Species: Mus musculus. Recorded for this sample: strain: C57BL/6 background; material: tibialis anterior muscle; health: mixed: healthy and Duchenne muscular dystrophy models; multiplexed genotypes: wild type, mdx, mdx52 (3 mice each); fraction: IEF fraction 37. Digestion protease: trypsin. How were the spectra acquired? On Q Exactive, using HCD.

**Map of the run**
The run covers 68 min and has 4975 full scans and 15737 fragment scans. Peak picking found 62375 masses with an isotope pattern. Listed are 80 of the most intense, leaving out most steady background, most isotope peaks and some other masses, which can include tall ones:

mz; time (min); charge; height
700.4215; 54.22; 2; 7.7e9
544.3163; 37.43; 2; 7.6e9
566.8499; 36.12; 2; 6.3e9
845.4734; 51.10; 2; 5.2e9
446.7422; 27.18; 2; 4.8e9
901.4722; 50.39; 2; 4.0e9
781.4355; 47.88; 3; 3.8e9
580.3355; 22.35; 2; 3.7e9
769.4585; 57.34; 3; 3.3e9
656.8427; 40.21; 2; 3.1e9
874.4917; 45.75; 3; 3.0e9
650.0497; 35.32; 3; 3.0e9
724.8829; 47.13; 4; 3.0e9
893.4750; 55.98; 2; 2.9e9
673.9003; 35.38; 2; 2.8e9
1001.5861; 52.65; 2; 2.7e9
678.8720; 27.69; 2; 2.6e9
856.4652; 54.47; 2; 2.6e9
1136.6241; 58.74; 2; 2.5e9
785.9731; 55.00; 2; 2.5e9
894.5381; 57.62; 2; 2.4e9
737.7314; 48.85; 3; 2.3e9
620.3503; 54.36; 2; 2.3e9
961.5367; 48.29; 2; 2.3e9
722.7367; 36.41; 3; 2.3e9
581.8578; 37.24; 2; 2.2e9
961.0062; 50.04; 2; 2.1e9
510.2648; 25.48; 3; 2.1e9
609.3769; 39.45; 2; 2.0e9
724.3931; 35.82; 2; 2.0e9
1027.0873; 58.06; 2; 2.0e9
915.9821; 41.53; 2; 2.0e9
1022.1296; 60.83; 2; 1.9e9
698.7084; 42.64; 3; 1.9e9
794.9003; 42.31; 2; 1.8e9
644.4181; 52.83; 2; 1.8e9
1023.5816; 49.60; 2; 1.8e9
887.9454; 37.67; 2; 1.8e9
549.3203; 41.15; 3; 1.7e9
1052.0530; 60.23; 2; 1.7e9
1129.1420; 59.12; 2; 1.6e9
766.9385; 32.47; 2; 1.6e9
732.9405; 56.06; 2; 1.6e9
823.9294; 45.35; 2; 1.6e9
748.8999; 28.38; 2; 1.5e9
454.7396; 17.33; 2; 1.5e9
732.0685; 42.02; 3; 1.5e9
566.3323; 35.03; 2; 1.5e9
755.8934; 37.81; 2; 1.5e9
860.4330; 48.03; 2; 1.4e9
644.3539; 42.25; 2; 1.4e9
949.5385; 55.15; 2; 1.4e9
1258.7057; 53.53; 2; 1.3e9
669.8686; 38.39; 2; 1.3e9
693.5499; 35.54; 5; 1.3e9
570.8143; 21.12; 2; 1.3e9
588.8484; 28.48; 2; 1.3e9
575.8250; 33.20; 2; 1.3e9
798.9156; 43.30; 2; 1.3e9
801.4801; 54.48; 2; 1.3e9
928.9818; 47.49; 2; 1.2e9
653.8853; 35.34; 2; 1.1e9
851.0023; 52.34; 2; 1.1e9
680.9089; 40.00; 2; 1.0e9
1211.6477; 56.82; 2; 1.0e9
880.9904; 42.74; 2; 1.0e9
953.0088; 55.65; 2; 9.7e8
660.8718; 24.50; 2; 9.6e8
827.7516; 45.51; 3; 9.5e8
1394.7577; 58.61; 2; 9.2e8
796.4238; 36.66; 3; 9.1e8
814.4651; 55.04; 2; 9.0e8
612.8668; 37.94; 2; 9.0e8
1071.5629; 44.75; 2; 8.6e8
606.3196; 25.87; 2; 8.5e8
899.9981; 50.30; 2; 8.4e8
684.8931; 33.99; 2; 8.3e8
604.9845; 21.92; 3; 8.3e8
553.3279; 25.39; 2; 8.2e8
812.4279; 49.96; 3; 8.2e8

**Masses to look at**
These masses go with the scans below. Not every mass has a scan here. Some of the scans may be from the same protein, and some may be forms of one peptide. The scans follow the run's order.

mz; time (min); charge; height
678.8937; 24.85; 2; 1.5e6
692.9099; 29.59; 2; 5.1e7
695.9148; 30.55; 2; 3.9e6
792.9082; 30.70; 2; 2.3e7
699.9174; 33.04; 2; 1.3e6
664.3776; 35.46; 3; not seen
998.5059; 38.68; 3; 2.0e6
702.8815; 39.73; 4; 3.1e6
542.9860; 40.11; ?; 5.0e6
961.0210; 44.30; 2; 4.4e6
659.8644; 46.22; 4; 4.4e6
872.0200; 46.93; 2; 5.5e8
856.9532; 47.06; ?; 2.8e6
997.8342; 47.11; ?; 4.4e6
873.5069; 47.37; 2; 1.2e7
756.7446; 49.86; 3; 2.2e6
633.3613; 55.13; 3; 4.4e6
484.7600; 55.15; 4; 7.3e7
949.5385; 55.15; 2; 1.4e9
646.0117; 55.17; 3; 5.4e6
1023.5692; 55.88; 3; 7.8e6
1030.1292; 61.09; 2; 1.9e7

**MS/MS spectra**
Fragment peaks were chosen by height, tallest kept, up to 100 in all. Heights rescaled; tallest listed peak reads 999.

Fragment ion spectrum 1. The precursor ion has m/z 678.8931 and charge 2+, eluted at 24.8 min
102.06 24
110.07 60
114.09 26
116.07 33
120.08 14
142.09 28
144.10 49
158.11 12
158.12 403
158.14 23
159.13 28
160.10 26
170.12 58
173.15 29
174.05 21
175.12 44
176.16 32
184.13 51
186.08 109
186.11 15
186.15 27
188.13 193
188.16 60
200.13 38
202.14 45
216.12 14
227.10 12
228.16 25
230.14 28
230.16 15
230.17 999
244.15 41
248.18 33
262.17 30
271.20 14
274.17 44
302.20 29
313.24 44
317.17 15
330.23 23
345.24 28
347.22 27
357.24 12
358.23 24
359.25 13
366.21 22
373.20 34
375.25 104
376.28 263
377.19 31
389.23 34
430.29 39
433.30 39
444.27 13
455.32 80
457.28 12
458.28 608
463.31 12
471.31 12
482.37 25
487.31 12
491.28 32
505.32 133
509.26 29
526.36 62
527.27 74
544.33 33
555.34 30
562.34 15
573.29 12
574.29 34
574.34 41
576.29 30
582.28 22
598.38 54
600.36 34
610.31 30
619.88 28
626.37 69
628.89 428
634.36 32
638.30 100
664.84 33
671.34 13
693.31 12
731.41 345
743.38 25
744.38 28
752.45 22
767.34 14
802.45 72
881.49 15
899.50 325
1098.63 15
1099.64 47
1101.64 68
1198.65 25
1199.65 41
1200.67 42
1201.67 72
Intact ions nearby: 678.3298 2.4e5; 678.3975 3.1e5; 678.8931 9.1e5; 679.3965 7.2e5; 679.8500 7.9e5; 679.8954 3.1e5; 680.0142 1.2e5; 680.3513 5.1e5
Peak assignments: immonium E = 102.06, cleaved tag = 230.17, y1-17 = 359.25, y4^2 = 366.21, y1 = 376.28, a1 = 430.29, b1 = 458.28, y2-18 = 487.31, y2 = 505.32, b2 = 555.34, a3 = 598.38, b3 = 626.37, y3 = 634.36, y4 = 731.41, y5 = 802.45, y6-18 = 881.49, y6 = 899.50
Suggested sequence: (tmt)-K(succ)PAPEEK(tmt) 0.90
Source protein: Titin (Ttn, A2ASS6)

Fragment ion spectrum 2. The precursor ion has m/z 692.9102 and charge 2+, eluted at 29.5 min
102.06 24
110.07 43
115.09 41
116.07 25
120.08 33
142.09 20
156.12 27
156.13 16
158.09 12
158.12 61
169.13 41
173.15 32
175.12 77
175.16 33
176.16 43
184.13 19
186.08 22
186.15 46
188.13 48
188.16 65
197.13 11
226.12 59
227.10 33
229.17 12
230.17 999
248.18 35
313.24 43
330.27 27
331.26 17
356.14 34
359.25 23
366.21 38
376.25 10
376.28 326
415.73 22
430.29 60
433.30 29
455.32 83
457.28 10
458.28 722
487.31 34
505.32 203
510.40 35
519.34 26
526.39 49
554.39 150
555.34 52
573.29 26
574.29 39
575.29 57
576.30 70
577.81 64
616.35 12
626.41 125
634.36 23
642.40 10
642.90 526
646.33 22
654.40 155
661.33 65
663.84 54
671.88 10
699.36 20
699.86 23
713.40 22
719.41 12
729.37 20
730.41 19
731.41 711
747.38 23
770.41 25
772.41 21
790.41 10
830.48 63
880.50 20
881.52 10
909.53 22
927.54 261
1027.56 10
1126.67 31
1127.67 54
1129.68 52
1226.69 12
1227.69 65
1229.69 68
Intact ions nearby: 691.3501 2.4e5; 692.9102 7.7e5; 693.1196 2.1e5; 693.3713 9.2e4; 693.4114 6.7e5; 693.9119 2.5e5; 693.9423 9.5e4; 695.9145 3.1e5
Peak assignments: immonium E = 102.06, int PV-28 = 169.13, int PV = 197.13, int PE = 227.10, cleaved tag = 230.17, int PEE = 356.14, y1-17 = 359.25, y4^2 = 366.21, y1 = 376.28, a1 = 430.29, b1 = 458.28, y2-18 = 487.31, y2 = 505.32, b2 = 555.34, y3-18 = 616.35, a3 = 626.41, y3 = 634.36, b3 = 654.40, y4-18 = 713.40, y4 = 731.41, y5 = 830.48, b5 = 880.50, y6-18 = 909.53, y6 = 927.54
Suggested sequence: (tmt)-K(succ)PVPEEK(tmt) 0.90
Source protein: Titin (Ttn, A2ASS6)

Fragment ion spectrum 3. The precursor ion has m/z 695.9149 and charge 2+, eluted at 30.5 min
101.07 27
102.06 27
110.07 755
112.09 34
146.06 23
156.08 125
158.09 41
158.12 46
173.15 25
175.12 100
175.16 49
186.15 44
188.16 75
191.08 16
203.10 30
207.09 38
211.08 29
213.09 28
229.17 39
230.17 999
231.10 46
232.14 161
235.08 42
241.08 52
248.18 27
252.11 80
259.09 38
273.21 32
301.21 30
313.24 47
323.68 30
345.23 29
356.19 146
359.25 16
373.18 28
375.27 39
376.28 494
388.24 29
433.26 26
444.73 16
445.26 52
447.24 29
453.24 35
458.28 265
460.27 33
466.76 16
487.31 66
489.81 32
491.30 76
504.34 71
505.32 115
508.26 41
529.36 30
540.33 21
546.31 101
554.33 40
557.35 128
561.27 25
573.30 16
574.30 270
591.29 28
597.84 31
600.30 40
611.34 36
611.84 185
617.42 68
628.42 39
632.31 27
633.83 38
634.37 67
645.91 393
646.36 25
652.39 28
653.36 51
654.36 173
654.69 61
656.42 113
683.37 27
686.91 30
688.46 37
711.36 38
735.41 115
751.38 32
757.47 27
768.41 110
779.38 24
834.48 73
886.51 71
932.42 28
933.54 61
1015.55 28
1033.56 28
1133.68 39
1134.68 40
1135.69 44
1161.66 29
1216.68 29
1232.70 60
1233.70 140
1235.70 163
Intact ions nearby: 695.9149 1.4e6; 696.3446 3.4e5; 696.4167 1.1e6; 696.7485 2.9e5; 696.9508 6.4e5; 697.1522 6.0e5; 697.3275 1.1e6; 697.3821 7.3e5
Peak assignments: immonium E = 102.06, cleaved tag = 230.17, y1-17 = 359.25, y1 = 376.28, b1 = 458.28, y2-18 = 487.31, y2 = 505.32, a2 = 529.36, b2-17 = 540.33, b2 = 557.35, a3 = 628.42, y3 = 634.37, b3 = 656.42, p-18^2 = 686.91, y4 = 735.41, b4 = 757.47, y5 = 834.48, b5 = 886.51, y6 = 933.54, b6 = 1015.55
Suggested sequence: (tmt)-K(succ)VVTEEK(tmt) 0.90
Source protein: Titin (Ttn, A2ASS6)

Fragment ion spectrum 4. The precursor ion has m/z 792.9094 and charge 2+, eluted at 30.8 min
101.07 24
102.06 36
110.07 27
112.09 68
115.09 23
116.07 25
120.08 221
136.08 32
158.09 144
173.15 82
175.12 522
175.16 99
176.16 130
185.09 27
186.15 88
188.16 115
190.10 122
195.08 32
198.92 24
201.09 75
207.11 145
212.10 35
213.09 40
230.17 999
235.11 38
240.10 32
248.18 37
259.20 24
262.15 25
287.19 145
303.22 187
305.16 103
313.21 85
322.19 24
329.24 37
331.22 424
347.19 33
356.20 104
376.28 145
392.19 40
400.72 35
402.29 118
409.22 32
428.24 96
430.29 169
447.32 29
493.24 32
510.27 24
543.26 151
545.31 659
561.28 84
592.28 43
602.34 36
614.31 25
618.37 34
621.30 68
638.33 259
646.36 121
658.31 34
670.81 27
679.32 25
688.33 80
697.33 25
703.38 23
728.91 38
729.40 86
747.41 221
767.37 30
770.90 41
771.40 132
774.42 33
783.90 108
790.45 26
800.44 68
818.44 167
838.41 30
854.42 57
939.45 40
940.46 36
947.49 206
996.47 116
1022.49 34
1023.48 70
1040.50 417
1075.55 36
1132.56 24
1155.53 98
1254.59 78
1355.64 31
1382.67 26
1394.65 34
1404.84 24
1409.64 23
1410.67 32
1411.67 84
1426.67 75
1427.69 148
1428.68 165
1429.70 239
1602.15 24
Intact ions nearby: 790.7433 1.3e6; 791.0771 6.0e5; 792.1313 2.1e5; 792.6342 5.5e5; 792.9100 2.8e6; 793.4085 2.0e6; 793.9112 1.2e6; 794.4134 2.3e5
Peak assignments: immonium Q = 101.07, immonium E = 102.06, immonium R-17 = 112.09, immonium F = 120.08, y1-17 = 158.09, y1 = 175.12, int AE = 201.09, int SF-28 = 207.11, cleaved tag = 230.17, int SF = 235.11, a1 = 303.22, y2-17 = 305.16, y2 = 322.19, b1 = 331.22, y3-17 = 392.19, a2 = 402.29, y3 = 409.22, b2 = 430.29, y4-17 = 493.24, y4 = 510.27, b3 = 545.31, a4 = 618.37, y5-17 = 621.30, y5 = 638.33, b4 = 646.36, b5-18 = 729.40, b5 = 747.41, y6 = 767.37, p-18^2 = 783.90, a6 = 790.45, b6-18 = 800.44, b6 = 818.44, y7 = 838.41, y8 = 939.45, b7 = 947.49, y9-18 = 1022.49, y9-17 = 1023.48, y9 = 1040.50, b8 = 1075.55, y10 = 1155.53, y11 = 1254.59
Suggested sequence: (tmt)-TVDTTAEQTSFR 0.99
Source protein: Titin (Ttn, A2ASS6)

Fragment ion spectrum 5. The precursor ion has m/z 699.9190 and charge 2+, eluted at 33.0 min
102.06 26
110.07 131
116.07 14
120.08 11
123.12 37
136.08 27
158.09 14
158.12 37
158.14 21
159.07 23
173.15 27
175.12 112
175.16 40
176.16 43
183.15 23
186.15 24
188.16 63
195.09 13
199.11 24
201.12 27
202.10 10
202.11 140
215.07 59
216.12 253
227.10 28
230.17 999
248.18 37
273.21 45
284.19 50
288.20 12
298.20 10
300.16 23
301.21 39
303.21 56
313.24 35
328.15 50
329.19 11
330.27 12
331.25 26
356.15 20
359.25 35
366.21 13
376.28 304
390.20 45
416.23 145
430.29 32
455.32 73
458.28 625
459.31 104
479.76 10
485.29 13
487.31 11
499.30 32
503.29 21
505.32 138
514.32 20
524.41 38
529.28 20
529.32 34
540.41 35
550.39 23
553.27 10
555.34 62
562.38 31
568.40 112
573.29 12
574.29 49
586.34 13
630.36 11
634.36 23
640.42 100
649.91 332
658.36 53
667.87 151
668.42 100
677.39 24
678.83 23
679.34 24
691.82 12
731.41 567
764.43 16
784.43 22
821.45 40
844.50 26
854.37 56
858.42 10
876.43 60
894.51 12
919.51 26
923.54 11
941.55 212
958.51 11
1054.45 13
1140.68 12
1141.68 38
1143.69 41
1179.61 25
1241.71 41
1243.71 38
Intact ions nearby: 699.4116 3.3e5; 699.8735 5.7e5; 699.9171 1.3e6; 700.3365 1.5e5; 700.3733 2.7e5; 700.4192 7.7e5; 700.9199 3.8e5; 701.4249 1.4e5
Peak assignments: immonium E = 102.06, cleaved tag = 230.17, int PEE = 356.15, y1-17 = 359.25, y4^2 = 366.21, y1 = 376.28, a1 = 430.29, b1 = 458.28, y2-18 = 487.31, y2 = 505.32, b2 = 555.34, y3 = 634.36, a3 = 640.42, b3 = 668.42, y4 = 731.41, y5 = 844.50, b5 = 894.51, y6-18 = 923.54, y6 = 941.55
Suggested sequence: (tmt)-K(succ)PIPEEK(tmt) 0.90
Source protein: Titin (Ttn, A2ASS6)

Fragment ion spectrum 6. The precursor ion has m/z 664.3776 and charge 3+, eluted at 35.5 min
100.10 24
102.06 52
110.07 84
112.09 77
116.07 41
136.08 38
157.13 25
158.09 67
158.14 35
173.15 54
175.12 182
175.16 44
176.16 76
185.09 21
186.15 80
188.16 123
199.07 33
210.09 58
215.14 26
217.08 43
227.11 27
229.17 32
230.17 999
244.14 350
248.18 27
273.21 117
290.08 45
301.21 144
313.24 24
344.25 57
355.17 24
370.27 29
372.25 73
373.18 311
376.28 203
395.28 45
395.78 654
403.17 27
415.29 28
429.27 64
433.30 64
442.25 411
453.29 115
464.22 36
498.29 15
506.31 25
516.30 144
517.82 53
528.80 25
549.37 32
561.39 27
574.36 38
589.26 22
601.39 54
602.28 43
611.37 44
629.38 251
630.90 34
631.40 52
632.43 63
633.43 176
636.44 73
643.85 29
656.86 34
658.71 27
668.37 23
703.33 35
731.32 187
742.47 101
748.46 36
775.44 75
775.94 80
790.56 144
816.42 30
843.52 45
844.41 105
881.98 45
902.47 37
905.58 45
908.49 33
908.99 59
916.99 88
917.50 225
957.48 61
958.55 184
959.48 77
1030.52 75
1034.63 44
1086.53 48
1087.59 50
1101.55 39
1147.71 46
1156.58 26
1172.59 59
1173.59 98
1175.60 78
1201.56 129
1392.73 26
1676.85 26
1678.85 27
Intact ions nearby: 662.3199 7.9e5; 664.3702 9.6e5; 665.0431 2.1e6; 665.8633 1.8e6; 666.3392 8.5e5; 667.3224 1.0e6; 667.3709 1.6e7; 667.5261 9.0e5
Peak assignments: immonium E = 102.06, cleaved tag = 230.17, y1 = 376.28, y3^2 = 395.78, int C(cam)EI = 403.17, b2 = 442.25, y4^2 = 453.29, y5^2 = 517.82, y6^2 = 574.36, b3 = 602.28, y7^2 = 630.90, y7^2 13C = 631.40, p-17^3 = 658.71, a4 = 703.33, b4 = 731.32, y9^2 = 775.44, y9^2 13C = 775.94, y3 = 790.56, a5 = 816.42, b5 = 844.41, y4 = 905.58, y5 = 1034.63, b7 = 1086.53, y6 = 1147.71, b8 = 1201.56
Suggested sequence: (tmt)-PDC(cam)EIIEDGK(tmt)K(tmt) 0.95
Source protein: Titin (Ttn, A2ASS6)

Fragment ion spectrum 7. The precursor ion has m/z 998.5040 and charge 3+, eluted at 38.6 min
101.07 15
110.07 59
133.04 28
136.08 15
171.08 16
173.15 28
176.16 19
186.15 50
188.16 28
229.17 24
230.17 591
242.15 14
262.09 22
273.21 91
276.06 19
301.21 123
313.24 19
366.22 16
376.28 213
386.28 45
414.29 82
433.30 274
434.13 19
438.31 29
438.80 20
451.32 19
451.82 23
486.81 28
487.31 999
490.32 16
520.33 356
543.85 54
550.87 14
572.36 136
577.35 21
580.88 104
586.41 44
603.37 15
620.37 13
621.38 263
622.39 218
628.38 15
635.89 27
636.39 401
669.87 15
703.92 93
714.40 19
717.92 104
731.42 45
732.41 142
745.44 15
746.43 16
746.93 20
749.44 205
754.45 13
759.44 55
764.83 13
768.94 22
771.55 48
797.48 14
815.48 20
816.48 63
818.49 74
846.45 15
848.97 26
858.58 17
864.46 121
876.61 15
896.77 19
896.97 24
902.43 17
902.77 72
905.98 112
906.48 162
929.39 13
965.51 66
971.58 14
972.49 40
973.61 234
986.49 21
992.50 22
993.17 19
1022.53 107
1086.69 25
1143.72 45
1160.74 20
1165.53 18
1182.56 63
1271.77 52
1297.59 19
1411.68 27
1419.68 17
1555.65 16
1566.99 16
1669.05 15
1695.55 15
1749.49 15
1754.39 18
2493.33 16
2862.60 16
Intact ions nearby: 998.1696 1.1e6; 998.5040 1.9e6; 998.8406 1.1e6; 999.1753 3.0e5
Peak assignments: immonium Q = 101.07, immonium C(cam) = 133.04, immonium Y = 136.08, cleaved tag = 230.17, int TC(cam) = 262.09, a1 = 273.21, int C(cam)D = 276.06, b1 = 301.21, y5-18^2 = 366.22, y1 = 376.28, b3^2 = 386.28, b2 = 414.29, y2 = 433.30, int DC(cam)GT = 434.13, b5^2 = 487.31, y3 = 520.33, b6^2 = 543.85, b7^2 = 572.36, y4-18 = 603.37, y4 = 621.38, b8^2 = 636.39, b9^2 = 717.92, y5-18 = 731.42, y5-17 = 732.41, y5 = 749.44, b10-18^2 = 759.44, b3 = 771.55, y6-18 = 846.45, b4 = 858.58, y6 = 864.46, b12-18^2 = 896.97, b12^2 = 905.98, b12^2 13C = 906.48, y7 = 965.51, b5 = 973.61, p-17^3 = 992.50, y8 = 1022.53, b6 = 1086.69, b7 = 1143.72, y9-17 = 1165.53, y9 = 1182.56, b8 = 1271.77, y10 = 1297.59
Suggested sequence: (tmt)-ALK(tmt)SDIGQYTC(cam)DC(cam)GTDQTSGK(tmt) at M+1 0.99
Source protein: Titin (Ttn, A2ASS6)

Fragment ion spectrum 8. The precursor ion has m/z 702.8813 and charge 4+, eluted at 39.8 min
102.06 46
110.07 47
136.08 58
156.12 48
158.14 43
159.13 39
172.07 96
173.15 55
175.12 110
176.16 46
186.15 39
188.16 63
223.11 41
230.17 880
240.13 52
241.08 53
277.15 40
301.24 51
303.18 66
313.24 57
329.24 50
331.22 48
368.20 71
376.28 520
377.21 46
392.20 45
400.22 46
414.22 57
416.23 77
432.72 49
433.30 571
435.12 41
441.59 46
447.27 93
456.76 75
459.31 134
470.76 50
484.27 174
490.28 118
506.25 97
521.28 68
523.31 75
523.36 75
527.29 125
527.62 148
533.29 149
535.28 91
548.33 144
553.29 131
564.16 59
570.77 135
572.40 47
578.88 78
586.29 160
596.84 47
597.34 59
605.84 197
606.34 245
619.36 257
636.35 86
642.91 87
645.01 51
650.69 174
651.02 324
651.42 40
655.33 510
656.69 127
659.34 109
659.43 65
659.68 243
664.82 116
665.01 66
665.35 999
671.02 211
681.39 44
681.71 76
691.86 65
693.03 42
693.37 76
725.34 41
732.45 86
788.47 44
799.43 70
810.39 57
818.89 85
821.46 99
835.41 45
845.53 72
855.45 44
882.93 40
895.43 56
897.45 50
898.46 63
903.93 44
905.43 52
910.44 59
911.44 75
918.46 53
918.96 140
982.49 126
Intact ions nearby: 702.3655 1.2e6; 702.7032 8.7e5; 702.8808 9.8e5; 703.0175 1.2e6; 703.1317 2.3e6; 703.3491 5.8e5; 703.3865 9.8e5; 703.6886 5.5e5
Peak assignments: immonium E = 102.06, immonium Y = 136.08, cleaved tag = 230.17, y1 = 376.28, b5^2 = 414.22, y2 = 433.30, b6^2 = 470.76, b2-17 = 484.27, b7^2 = 535.28, y3 = 548.33, y4 = 619.36, int DK(tmt)Y = 636.35, b13^3 = 655.33, b10^2 = 664.82, b14^3 = 693.03, y5 = 732.45, b5-17 = 810.39, y6 = 845.53, b13^2 = 982.49
Suggested sequence: (tmt)-RDD(-h2o)QTLESGDK(tmt)YDIIADGK(tmt) 0.70; else (tmt)-RD(-h2o)DQTLESGDK(tmt)YDIIADGK(tmt) 0.10; else (tmt)-RDDQT(-h2o)LESGDK(tmt)YDIIADGK(tmt) 0.05
Same sequence; the site is what is uncertain.
Source protein: Titin (Ttn, A2ASS6)

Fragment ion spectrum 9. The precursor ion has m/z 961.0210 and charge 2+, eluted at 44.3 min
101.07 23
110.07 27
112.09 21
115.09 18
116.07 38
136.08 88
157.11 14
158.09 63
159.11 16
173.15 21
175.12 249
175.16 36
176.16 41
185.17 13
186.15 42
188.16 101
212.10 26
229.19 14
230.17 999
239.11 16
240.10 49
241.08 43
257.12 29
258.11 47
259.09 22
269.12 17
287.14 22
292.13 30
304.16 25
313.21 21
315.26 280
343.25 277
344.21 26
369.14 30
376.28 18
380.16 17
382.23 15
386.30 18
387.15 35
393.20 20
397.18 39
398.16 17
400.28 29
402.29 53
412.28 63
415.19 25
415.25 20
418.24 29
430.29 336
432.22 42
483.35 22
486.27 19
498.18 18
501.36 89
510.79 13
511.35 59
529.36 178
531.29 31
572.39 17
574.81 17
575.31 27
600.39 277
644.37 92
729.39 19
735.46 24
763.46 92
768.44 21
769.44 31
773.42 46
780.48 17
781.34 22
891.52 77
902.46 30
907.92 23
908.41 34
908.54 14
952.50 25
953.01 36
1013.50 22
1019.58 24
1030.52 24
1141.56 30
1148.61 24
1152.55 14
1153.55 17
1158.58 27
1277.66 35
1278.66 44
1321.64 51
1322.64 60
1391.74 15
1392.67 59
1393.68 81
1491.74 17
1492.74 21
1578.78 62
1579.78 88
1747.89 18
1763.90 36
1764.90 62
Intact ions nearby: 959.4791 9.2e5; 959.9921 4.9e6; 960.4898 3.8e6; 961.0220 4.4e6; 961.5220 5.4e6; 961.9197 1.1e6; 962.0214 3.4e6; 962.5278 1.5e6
Peak assignments: immonium Q = 101.07, immonium R-17 = 112.09, immonium Y = 136.08, y1-18 = 157.11, y1-17 = 158.09, y1 = 175.12, cleaved tag = 230.17, int QE-18 = 240.10, int EE-18 = 241.08, int QQ = 257.12, int QE = 258.11, int EE = 259.09, y2-17 = 287.14, int YQ = 292.13, y2 = 304.16, a1 = 315.26, b1 = 343.25, int QEE-18 = 369.14, int QEE = 387.15, a2 = 402.29, b2-18 = 412.28, y3-17 = 415.19, b2 = 430.29, y3 = 432.22, a3 = 501.36, b3-18 = 511.35, b3 = 529.36, y4 = 531.29, a4 = 572.39, b4 = 600.39, y5 = 644.37, a5 = 735.46, b5 = 763.46, y6 = 773.42, b6 = 891.52, y7 = 902.46, p-17^2 = 952.50, p-17^2 13C = 953.01, y8-17 = 1013.50, b7 = 1019.58, y8 = 1030.52, b8 = 1148.61, y9 = 1158.58, b9 = 1277.66, b9 13C = 1278.66, y10 = 1321.64, y10 13C = 1322.64, y11 = 1392.67, y11 13C = 1393.68, y12 = 1491.74, y12 13C = 1492.74, y13 = 1578.78, y13 13C = 1579.78
Suggested sequence: (tmt)-ISVAYQQEELVQER 0.99
Source protein: Titin (Ttn, A2ASS6)

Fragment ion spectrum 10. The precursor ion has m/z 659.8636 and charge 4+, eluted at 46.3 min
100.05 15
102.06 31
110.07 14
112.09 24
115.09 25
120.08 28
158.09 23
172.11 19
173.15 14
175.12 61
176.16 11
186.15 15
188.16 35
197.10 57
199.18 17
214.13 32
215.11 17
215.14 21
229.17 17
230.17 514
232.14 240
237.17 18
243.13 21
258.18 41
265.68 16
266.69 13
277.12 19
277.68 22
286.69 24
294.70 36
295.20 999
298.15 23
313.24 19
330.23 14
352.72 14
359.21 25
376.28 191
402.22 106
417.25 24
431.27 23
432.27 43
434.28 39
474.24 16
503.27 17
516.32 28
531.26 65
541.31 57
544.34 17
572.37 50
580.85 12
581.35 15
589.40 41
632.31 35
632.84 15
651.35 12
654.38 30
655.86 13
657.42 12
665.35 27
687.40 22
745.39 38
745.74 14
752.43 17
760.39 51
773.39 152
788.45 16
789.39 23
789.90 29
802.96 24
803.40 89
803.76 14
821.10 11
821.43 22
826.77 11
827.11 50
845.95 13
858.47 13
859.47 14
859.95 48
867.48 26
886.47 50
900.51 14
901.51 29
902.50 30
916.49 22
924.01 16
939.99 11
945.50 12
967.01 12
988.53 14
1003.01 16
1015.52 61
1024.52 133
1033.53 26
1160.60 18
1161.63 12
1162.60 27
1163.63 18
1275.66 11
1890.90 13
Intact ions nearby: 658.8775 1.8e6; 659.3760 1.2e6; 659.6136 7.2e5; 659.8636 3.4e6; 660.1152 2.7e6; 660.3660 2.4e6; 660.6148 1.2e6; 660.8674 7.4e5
Peak assignments: immonium E = 102.06, immonium R-17 = 112.09, immonium F = 120.08, int GR = 214.13, int LT = 215.14, cleaved tag = 230.17, int EI = 243.13, y2-17^2 = 258.18, y2^2 = 266.69, int FE = 277.12, y3-17^2 = 286.69, y3^2 = 295.20, y4^2 = 352.72, y1 = 376.28, b2 = 402.22, a3 = 503.27, y7^2 = 516.32, b3 = 531.26, y12^3 = 541.31, y3-17 = 572.37, y8^2 = 580.85, y8^2 13C = 581.35, y3 = 589.40, y9^2 = 654.38, b10^2 = 665.35, y4-17 = 687.40, a5 = 745.39, y11-17^2 = 752.43, b5 = 773.39, y5-17 = 788.45, y12-17^2 = 802.96, b12^2 = 803.40, b13^2 = 859.95, y13-17^2 = 867.48, b6 = 886.47, b14^2 = 916.49, y14-17^2 = 924.01, b15^2 = 967.01, b7 = 1015.52, b16^2 = 1024.52
Suggested sequence: (tmt)-GDEEIIETGRFEILTDGRK(tmt) 0.99
Source protein: Titin (Ttn, A2ASS6)

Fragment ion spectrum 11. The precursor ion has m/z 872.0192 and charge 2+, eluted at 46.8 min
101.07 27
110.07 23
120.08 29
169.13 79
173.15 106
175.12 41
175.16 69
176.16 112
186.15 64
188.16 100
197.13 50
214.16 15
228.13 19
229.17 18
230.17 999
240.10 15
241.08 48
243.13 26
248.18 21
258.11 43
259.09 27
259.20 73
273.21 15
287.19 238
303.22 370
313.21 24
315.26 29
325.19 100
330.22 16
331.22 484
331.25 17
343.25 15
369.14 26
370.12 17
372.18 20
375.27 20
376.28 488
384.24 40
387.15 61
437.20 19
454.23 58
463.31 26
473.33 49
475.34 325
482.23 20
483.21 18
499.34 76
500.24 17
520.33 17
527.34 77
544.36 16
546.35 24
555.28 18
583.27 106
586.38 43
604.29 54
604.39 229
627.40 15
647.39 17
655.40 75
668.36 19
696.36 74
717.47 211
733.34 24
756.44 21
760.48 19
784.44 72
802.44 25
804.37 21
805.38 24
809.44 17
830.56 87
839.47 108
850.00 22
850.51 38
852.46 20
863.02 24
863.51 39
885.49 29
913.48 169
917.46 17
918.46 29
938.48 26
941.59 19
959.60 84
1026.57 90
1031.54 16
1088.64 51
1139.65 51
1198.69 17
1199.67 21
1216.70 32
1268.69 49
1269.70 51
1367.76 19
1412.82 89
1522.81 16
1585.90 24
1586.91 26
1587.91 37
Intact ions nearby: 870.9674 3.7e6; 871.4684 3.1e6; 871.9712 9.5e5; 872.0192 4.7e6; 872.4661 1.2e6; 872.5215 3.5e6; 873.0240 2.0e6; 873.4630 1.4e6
Peak assignments: immonium Q = 101.07, int PV-28 = 169.13, int PV = 197.13, int VQ = 228.13, cleaved tag = 230.17, int QE-18 = 240.10, int EE-18 = 241.08, int EI = 243.13, int QE = 258.11, int EE = 259.09, a1 = 303.22, int PVQ = 325.19, b1 = 331.22, int QEE-18 = 369.14, int EEI = 372.18, y1 = 376.28, int QEE = 387.15, int PVQE = 454.23, y2 = 475.34, a3 = 499.34, int QEEI = 500.24, b3 = 527.34, int PVQEE = 583.27, y3-18 = 586.38, y3 = 604.39, a4 = 627.40, b4 = 655.40, int PVQEEI = 696.36, y4 = 717.47, a5 = 756.44, b5 = 784.44, y5 = 830.56, p-18^2 = 863.02, p-17^2 = 863.51, a6 = 885.49, b6 = 913.48, y6-18 = 941.59, y6 = 959.60, b7 = 1026.57, y7 = 1088.64, b8 = 1139.65, y8-18 = 1198.69, y8-17 = 1199.67, y8 = 1216.70, b9 = 1268.69, b9 13C = 1269.70, b10 = 1367.76, y10 = 1412.82
Suggested sequence: (tmt)-TPVQEEIIEVK(tmt) 0.99
Source protein: Titin (Ttn, A2ASS6)

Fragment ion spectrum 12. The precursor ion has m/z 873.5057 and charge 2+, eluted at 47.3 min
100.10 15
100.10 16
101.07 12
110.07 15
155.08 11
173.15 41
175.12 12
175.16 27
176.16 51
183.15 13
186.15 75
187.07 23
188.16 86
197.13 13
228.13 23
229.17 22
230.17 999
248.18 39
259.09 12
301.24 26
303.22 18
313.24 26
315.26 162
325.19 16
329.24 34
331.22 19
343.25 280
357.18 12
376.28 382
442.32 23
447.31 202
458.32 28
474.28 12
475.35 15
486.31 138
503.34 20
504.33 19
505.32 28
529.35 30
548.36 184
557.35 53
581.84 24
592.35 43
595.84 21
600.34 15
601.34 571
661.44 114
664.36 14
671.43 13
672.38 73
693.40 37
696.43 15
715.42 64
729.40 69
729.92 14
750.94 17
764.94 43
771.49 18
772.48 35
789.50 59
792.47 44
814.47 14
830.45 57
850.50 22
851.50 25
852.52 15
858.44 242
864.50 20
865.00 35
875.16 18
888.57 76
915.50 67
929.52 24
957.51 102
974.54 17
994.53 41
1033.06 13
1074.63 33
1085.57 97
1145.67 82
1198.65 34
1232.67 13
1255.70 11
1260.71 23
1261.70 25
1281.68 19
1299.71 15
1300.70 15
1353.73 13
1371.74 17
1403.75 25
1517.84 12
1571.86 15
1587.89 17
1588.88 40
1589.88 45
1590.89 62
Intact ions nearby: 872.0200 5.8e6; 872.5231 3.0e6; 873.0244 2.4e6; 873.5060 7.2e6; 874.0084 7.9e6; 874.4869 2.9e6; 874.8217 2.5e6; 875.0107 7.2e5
Peak assignments: immonium Q = 101.07, int DA = 187.07, int VQ = 228.13, cleaved tag = 230.17, int E(me)D = 259.09, a1 = 315.26, b1 = 343.25, int EVQ = 357.18, y1 = 376.28, y2 = 447.31, a2 = 458.32, b2 = 486.31, y3 = 548.36, b3 = 601.34, y4 = 661.44, b4 = 672.38, b5 = 729.40, y5-18 = 771.49, y5-17 = 772.48, y5 = 789.50, a6 = 830.45, b6 = 858.44, p-18^2 = 864.50, p-18^2 13C = 865.00, y6 = 888.57, a7 = 929.52, b7 = 957.51, y8 = 1074.63, b8 = 1085.57, y9 = 1145.67, b9 = 1198.65, y10 = 1260.71, y10 13C = 1261.70, b10-18 = 1281.68, b10 = 1299.71, b10 13C = 1300.70, y11 = 1403.75
Suggested sequence: (tmt)-LE(me)DAGEVQLTAK(tmt) 0.90
Source protein: Titin (Ttn, A2ASS6)

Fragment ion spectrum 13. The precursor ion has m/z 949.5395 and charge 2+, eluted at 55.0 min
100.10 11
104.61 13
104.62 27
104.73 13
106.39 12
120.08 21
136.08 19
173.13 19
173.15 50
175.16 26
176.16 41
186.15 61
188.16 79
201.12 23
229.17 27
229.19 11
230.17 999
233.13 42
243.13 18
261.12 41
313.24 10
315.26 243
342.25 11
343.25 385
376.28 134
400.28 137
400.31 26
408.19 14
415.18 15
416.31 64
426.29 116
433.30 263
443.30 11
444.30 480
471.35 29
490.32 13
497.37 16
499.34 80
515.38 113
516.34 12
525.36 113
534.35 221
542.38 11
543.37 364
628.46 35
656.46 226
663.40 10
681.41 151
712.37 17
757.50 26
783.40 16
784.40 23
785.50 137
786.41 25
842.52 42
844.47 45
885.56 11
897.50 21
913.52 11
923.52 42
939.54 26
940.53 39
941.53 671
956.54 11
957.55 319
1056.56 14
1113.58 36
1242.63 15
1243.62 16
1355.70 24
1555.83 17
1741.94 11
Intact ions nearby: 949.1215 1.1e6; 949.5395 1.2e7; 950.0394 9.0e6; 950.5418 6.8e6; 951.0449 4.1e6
Peak assignments: immonium F = 120.08, immonium Y = 136.08, int TV-28 = 173.13, int TV = 201.12, cleaved tag = 230.17, int PY-28 = 233.13, int LE = 243.13, int PY = 261.12, a1 = 315.26, b1 = 343.25, y1 = 376.28, int PYF = 408.19, int LEGD = 415.18, a2 = 416.31, b2-18 = 426.29, y2 = 433.30, b2 = 444.30, a3 = 515.38, y3-18 = 516.34, b3-18 = 525.36, y3 = 534.35, b3 = 543.37, a4 = 628.46, b4 = 656.46, y4-18 = 663.40, y4 = 681.41, a5 = 757.50, b5 = 785.50, b6 = 842.52, y5 = 844.47, y6-18 = 923.52, b7-18 = 939.54, p-18^2 = 940.53, y6 = 941.53, b7 = 957.55, y7 = 1056.56, y8 = 1113.58, y9 = 1242.63, y9 13C = 1243.62, y10 = 1355.70, y12 = 1555.83
Suggested sequence: (tmt)-LTVLEGDPYFTGK(tmt) 0.99
Source protein: Titin (Ttn, A2ASS6)

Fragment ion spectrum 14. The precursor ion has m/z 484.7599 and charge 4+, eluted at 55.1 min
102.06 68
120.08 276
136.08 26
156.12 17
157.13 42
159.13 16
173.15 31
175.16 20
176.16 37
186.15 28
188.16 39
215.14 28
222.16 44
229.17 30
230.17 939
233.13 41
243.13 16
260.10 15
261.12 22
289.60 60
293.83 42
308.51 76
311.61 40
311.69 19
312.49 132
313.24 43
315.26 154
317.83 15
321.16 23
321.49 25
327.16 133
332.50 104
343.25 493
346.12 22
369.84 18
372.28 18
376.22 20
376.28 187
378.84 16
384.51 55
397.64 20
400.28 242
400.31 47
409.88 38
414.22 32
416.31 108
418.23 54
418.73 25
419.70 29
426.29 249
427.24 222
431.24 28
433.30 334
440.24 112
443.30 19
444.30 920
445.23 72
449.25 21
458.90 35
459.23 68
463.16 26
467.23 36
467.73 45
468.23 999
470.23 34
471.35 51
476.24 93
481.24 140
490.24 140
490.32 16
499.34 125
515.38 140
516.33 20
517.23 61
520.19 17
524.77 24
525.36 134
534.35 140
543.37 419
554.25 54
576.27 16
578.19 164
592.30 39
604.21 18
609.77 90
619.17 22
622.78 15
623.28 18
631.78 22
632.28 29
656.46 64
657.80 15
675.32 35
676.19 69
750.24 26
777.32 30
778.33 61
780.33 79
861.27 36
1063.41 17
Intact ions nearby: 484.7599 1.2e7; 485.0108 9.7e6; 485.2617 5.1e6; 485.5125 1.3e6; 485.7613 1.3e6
Against scan 13, the neutral mass is about 37.95 Da heavier. Recurring here: that scan's b1, b2, b3, b4, y1, y2 and y3.
Peak assignments: immonium E = 102.06, immonium F = 120.08, immonium Y = 136.08, cleaved tag = 230.17, a1 = 315.26, b1 = 343.25, y1 = 376.28, a2 = 416.31, b2-18 = 426.29, y2 = 433.30, b2 = 444.30, a3 = 515.38, y3-18 = 516.33, b3-18 = 525.36, y3 = 534.35, b3 = 543.37, y8^2 = 576.27, y9-18^2 = 631.78, y9-18^2 13C = 632.28, b4 = 656.46
Suggested sequence: (tmt)-LTVLEGDPYFTGK(tmt) and a calcium ion in place of two protons (+37.947 Da), position not fixed by the fragments 0.90
Source protein: Titin (Ttn, A2ASS6)

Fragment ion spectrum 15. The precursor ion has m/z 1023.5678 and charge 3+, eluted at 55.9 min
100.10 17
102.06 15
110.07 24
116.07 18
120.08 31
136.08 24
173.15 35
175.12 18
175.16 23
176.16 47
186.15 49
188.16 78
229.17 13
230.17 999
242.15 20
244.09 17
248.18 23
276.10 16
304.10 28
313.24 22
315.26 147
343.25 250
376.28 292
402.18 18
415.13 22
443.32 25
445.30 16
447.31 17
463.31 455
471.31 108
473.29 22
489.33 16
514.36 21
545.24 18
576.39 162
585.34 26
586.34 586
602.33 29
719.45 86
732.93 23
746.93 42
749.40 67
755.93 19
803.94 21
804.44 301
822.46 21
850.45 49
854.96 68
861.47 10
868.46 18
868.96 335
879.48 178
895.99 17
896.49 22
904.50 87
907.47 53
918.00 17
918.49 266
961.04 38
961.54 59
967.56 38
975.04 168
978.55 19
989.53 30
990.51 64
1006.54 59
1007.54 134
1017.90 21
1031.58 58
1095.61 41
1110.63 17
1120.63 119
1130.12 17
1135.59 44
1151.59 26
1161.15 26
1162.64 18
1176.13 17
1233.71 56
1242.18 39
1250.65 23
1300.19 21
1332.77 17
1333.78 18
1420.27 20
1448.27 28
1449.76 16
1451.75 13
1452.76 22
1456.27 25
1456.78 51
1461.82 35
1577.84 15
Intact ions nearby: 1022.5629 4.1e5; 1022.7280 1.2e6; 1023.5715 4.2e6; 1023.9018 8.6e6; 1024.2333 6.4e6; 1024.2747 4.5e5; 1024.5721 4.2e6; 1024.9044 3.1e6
Peak assignments: immonium E = 102.06, immonium Y = 136.08, cleaved tag = 230.17, int LQ = 242.15, int QD = 244.09, int C(cam)E(me)-28 = 276.10, int C(cam)E(me) = 304.10, a1 = 315.26, b1 = 343.25, y1 = 376.28, int LQC(cam) = 402.18, a2 = 443.32, y2-18 = 445.30, y2 = 463.31, b2 = 471.31, int K(tmt)D = 473.29, int LQC(cam)E(me) = 545.24, y3 = 576.39, b3 = 586.34, int EK(tmt)D = 602.33, y4 = 719.45, b9^2 = 746.93, b4 = 749.40, b10^2 = 804.44, a5 = 822.46, b5 = 850.45, y5-18 = 861.47, b11^2 = 868.96, y5 = 879.48, b6 = 907.47, b12^2 = 918.49, y12^2 = 967.56, b13^2 = 975.04, a7 = 978.55, y6-17 = 990.51, b7 = 1006.54, y6 = 1007.54, p-17^3 = 1017.90, b14^2 = 1031.58, b15^2 = 1095.61, y7 = 1120.63, b8 = 1135.59, y8 = 1233.71, y17^2 = 1242.18, y9 = 1332.77, y9 13C = 1333.78, y10 = 1461.82
Suggested sequence: (tmt)-LQDYTGVEK(tmt)DEVILQC(cam)E(me)ISK(tmt) 0.90
Source protein: Titin (Ttn, A2ASS6)

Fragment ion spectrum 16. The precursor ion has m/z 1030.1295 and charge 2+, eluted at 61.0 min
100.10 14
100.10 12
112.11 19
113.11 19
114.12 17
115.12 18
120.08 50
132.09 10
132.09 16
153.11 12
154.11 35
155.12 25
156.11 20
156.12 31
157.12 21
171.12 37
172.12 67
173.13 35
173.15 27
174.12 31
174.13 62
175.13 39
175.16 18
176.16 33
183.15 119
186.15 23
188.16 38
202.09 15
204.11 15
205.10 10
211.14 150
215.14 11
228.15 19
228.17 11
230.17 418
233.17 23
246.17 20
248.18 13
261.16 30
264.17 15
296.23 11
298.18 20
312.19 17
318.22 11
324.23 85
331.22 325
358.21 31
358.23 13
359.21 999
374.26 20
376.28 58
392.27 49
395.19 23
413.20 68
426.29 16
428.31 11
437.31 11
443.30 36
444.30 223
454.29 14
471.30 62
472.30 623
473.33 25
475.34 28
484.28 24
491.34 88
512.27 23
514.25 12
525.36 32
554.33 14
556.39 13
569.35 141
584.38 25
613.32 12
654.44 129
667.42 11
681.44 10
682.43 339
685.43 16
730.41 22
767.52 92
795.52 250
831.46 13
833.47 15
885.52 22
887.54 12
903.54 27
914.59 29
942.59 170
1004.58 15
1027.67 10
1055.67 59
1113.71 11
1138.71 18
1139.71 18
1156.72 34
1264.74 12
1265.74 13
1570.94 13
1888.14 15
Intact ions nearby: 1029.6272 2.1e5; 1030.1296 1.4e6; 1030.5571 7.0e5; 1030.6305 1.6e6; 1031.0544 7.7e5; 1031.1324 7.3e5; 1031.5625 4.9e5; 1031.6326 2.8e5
Peak assignments: immonium F = 120.08, int LP-28 = 183.15, int LP = 211.14, int IT = 215.14, cleaved tag = 230.17, int IF-28 = 233.17, int IF = 261.16, int LPL = 324.23, a1 = 331.22, b1 = 359.21, y1 = 376.28, int LPLI = 437.31, a2 = 444.30, b2-18 = 454.29, int PLIF = 471.30, b2 = 472.30, y2 = 475.34, b3 = 569.35, int PLIFI = 584.38, a4 = 654.44, b4 = 682.43, int PLIFIT = 685.43, a5 = 767.52, b5 = 795.52, y6-18 = 885.52, y6 = 903.54, a6 = 914.59, b6 = 942.59, y7 = 1004.58, a7 = 1027.67, b7 = 1055.67, b8-18 = 1138.71, b8-18 13C = 1139.71, b8 = 1156.72, y9 = 1264.74, y9 13C = 1265.74, y12-17 = 1570.94
Suggested sequence: (tmt)-ELPLIFITP(ox)LSDVK(tmt) 0.40; else another sequence or form 0.60
Source protein: Titin (Ttn, A2ASS6), if the peptide is right

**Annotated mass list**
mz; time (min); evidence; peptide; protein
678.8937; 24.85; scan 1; (tmt)-K(succ)PAPEEK(tmt); Ttn
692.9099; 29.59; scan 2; (tmt)-K(succ)PVPEEK(tmt); Ttn
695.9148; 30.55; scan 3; (tmt)-K(succ)VVTEEK(tmt); Ttn
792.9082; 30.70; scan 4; (tmt)-TVDTTAEQTSFR; Ttn
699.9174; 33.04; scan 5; (tmt)-K(succ)PIPEEK(tmt); Ttn
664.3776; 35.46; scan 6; (tmt)-PDC(cam)EIIEDGK(tmt)K(tmt); Ttn
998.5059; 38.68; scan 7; (tmt)-ALK(tmt)SDIGQYTC(cam)DC(cam)GTDQTSGK(tmt) at M+1; Ttn
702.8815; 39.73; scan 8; (tmt)-RDD(-h2o)QTLESGDK(tmt)YDIIADGK(tmt) (site uncertain); Ttn
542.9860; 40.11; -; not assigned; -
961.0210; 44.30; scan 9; (tmt)-ISVAYQQEELVQER; Ttn
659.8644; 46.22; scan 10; (tmt)-GDEEIIETGRFEILTDGRK(tmt); Ttn
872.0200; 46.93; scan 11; (tmt)-TPVQEEIIEVK(tmt); Ttn
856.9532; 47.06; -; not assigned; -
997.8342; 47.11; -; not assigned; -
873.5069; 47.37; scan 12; (tmt)-LE(me)DAGEVQLTAK(tmt); Ttn
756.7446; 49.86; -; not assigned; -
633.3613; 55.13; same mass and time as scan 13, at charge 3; (tmt)-LTVLEGDPYFTGK(tmt); Ttn
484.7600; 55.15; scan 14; (tmt)-LTVLEGDPYFTGK(tmt), carrying a calcium ion in place of two protons (+37.947 Da) at an undetermined site; Ttn
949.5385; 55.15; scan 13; (tmt)-LTVLEGDPYFTGK(tmt); Ttn
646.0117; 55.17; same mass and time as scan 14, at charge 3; (tmt)-LTVLEGDPYFTGK(tmt), carrying a calcium ion in place of two protons (+37.947 Da) at an undetermined site; Ttn
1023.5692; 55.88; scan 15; (tmt)-LQDYTGVEK(tmt)DEVILQC(cam)E(me)ISK(tmt); Ttn
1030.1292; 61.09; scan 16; (tmt)-ELPLIFITP(ox)LSDVK(tmt) (only a guess); Ttn, if the peptide is right

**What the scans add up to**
- Scans 1, 2, 3, 4, 5, 6, 7, 8, 9, 10, 11, 12, 13, 14 and 15: 14 peptides of Titin (Ttn, A2ASS6). These scans cover residues 10107-10117, 10208-10214, 10237-10243, 10265-10271, 10970-10976, 11285-11298, 13583-13593, 13800-13832, 13868-13888, 14048-14059, 14287-14305, 14375-14393 and 14833-14844 of its 35213 residues. Scan 16 may belong here too.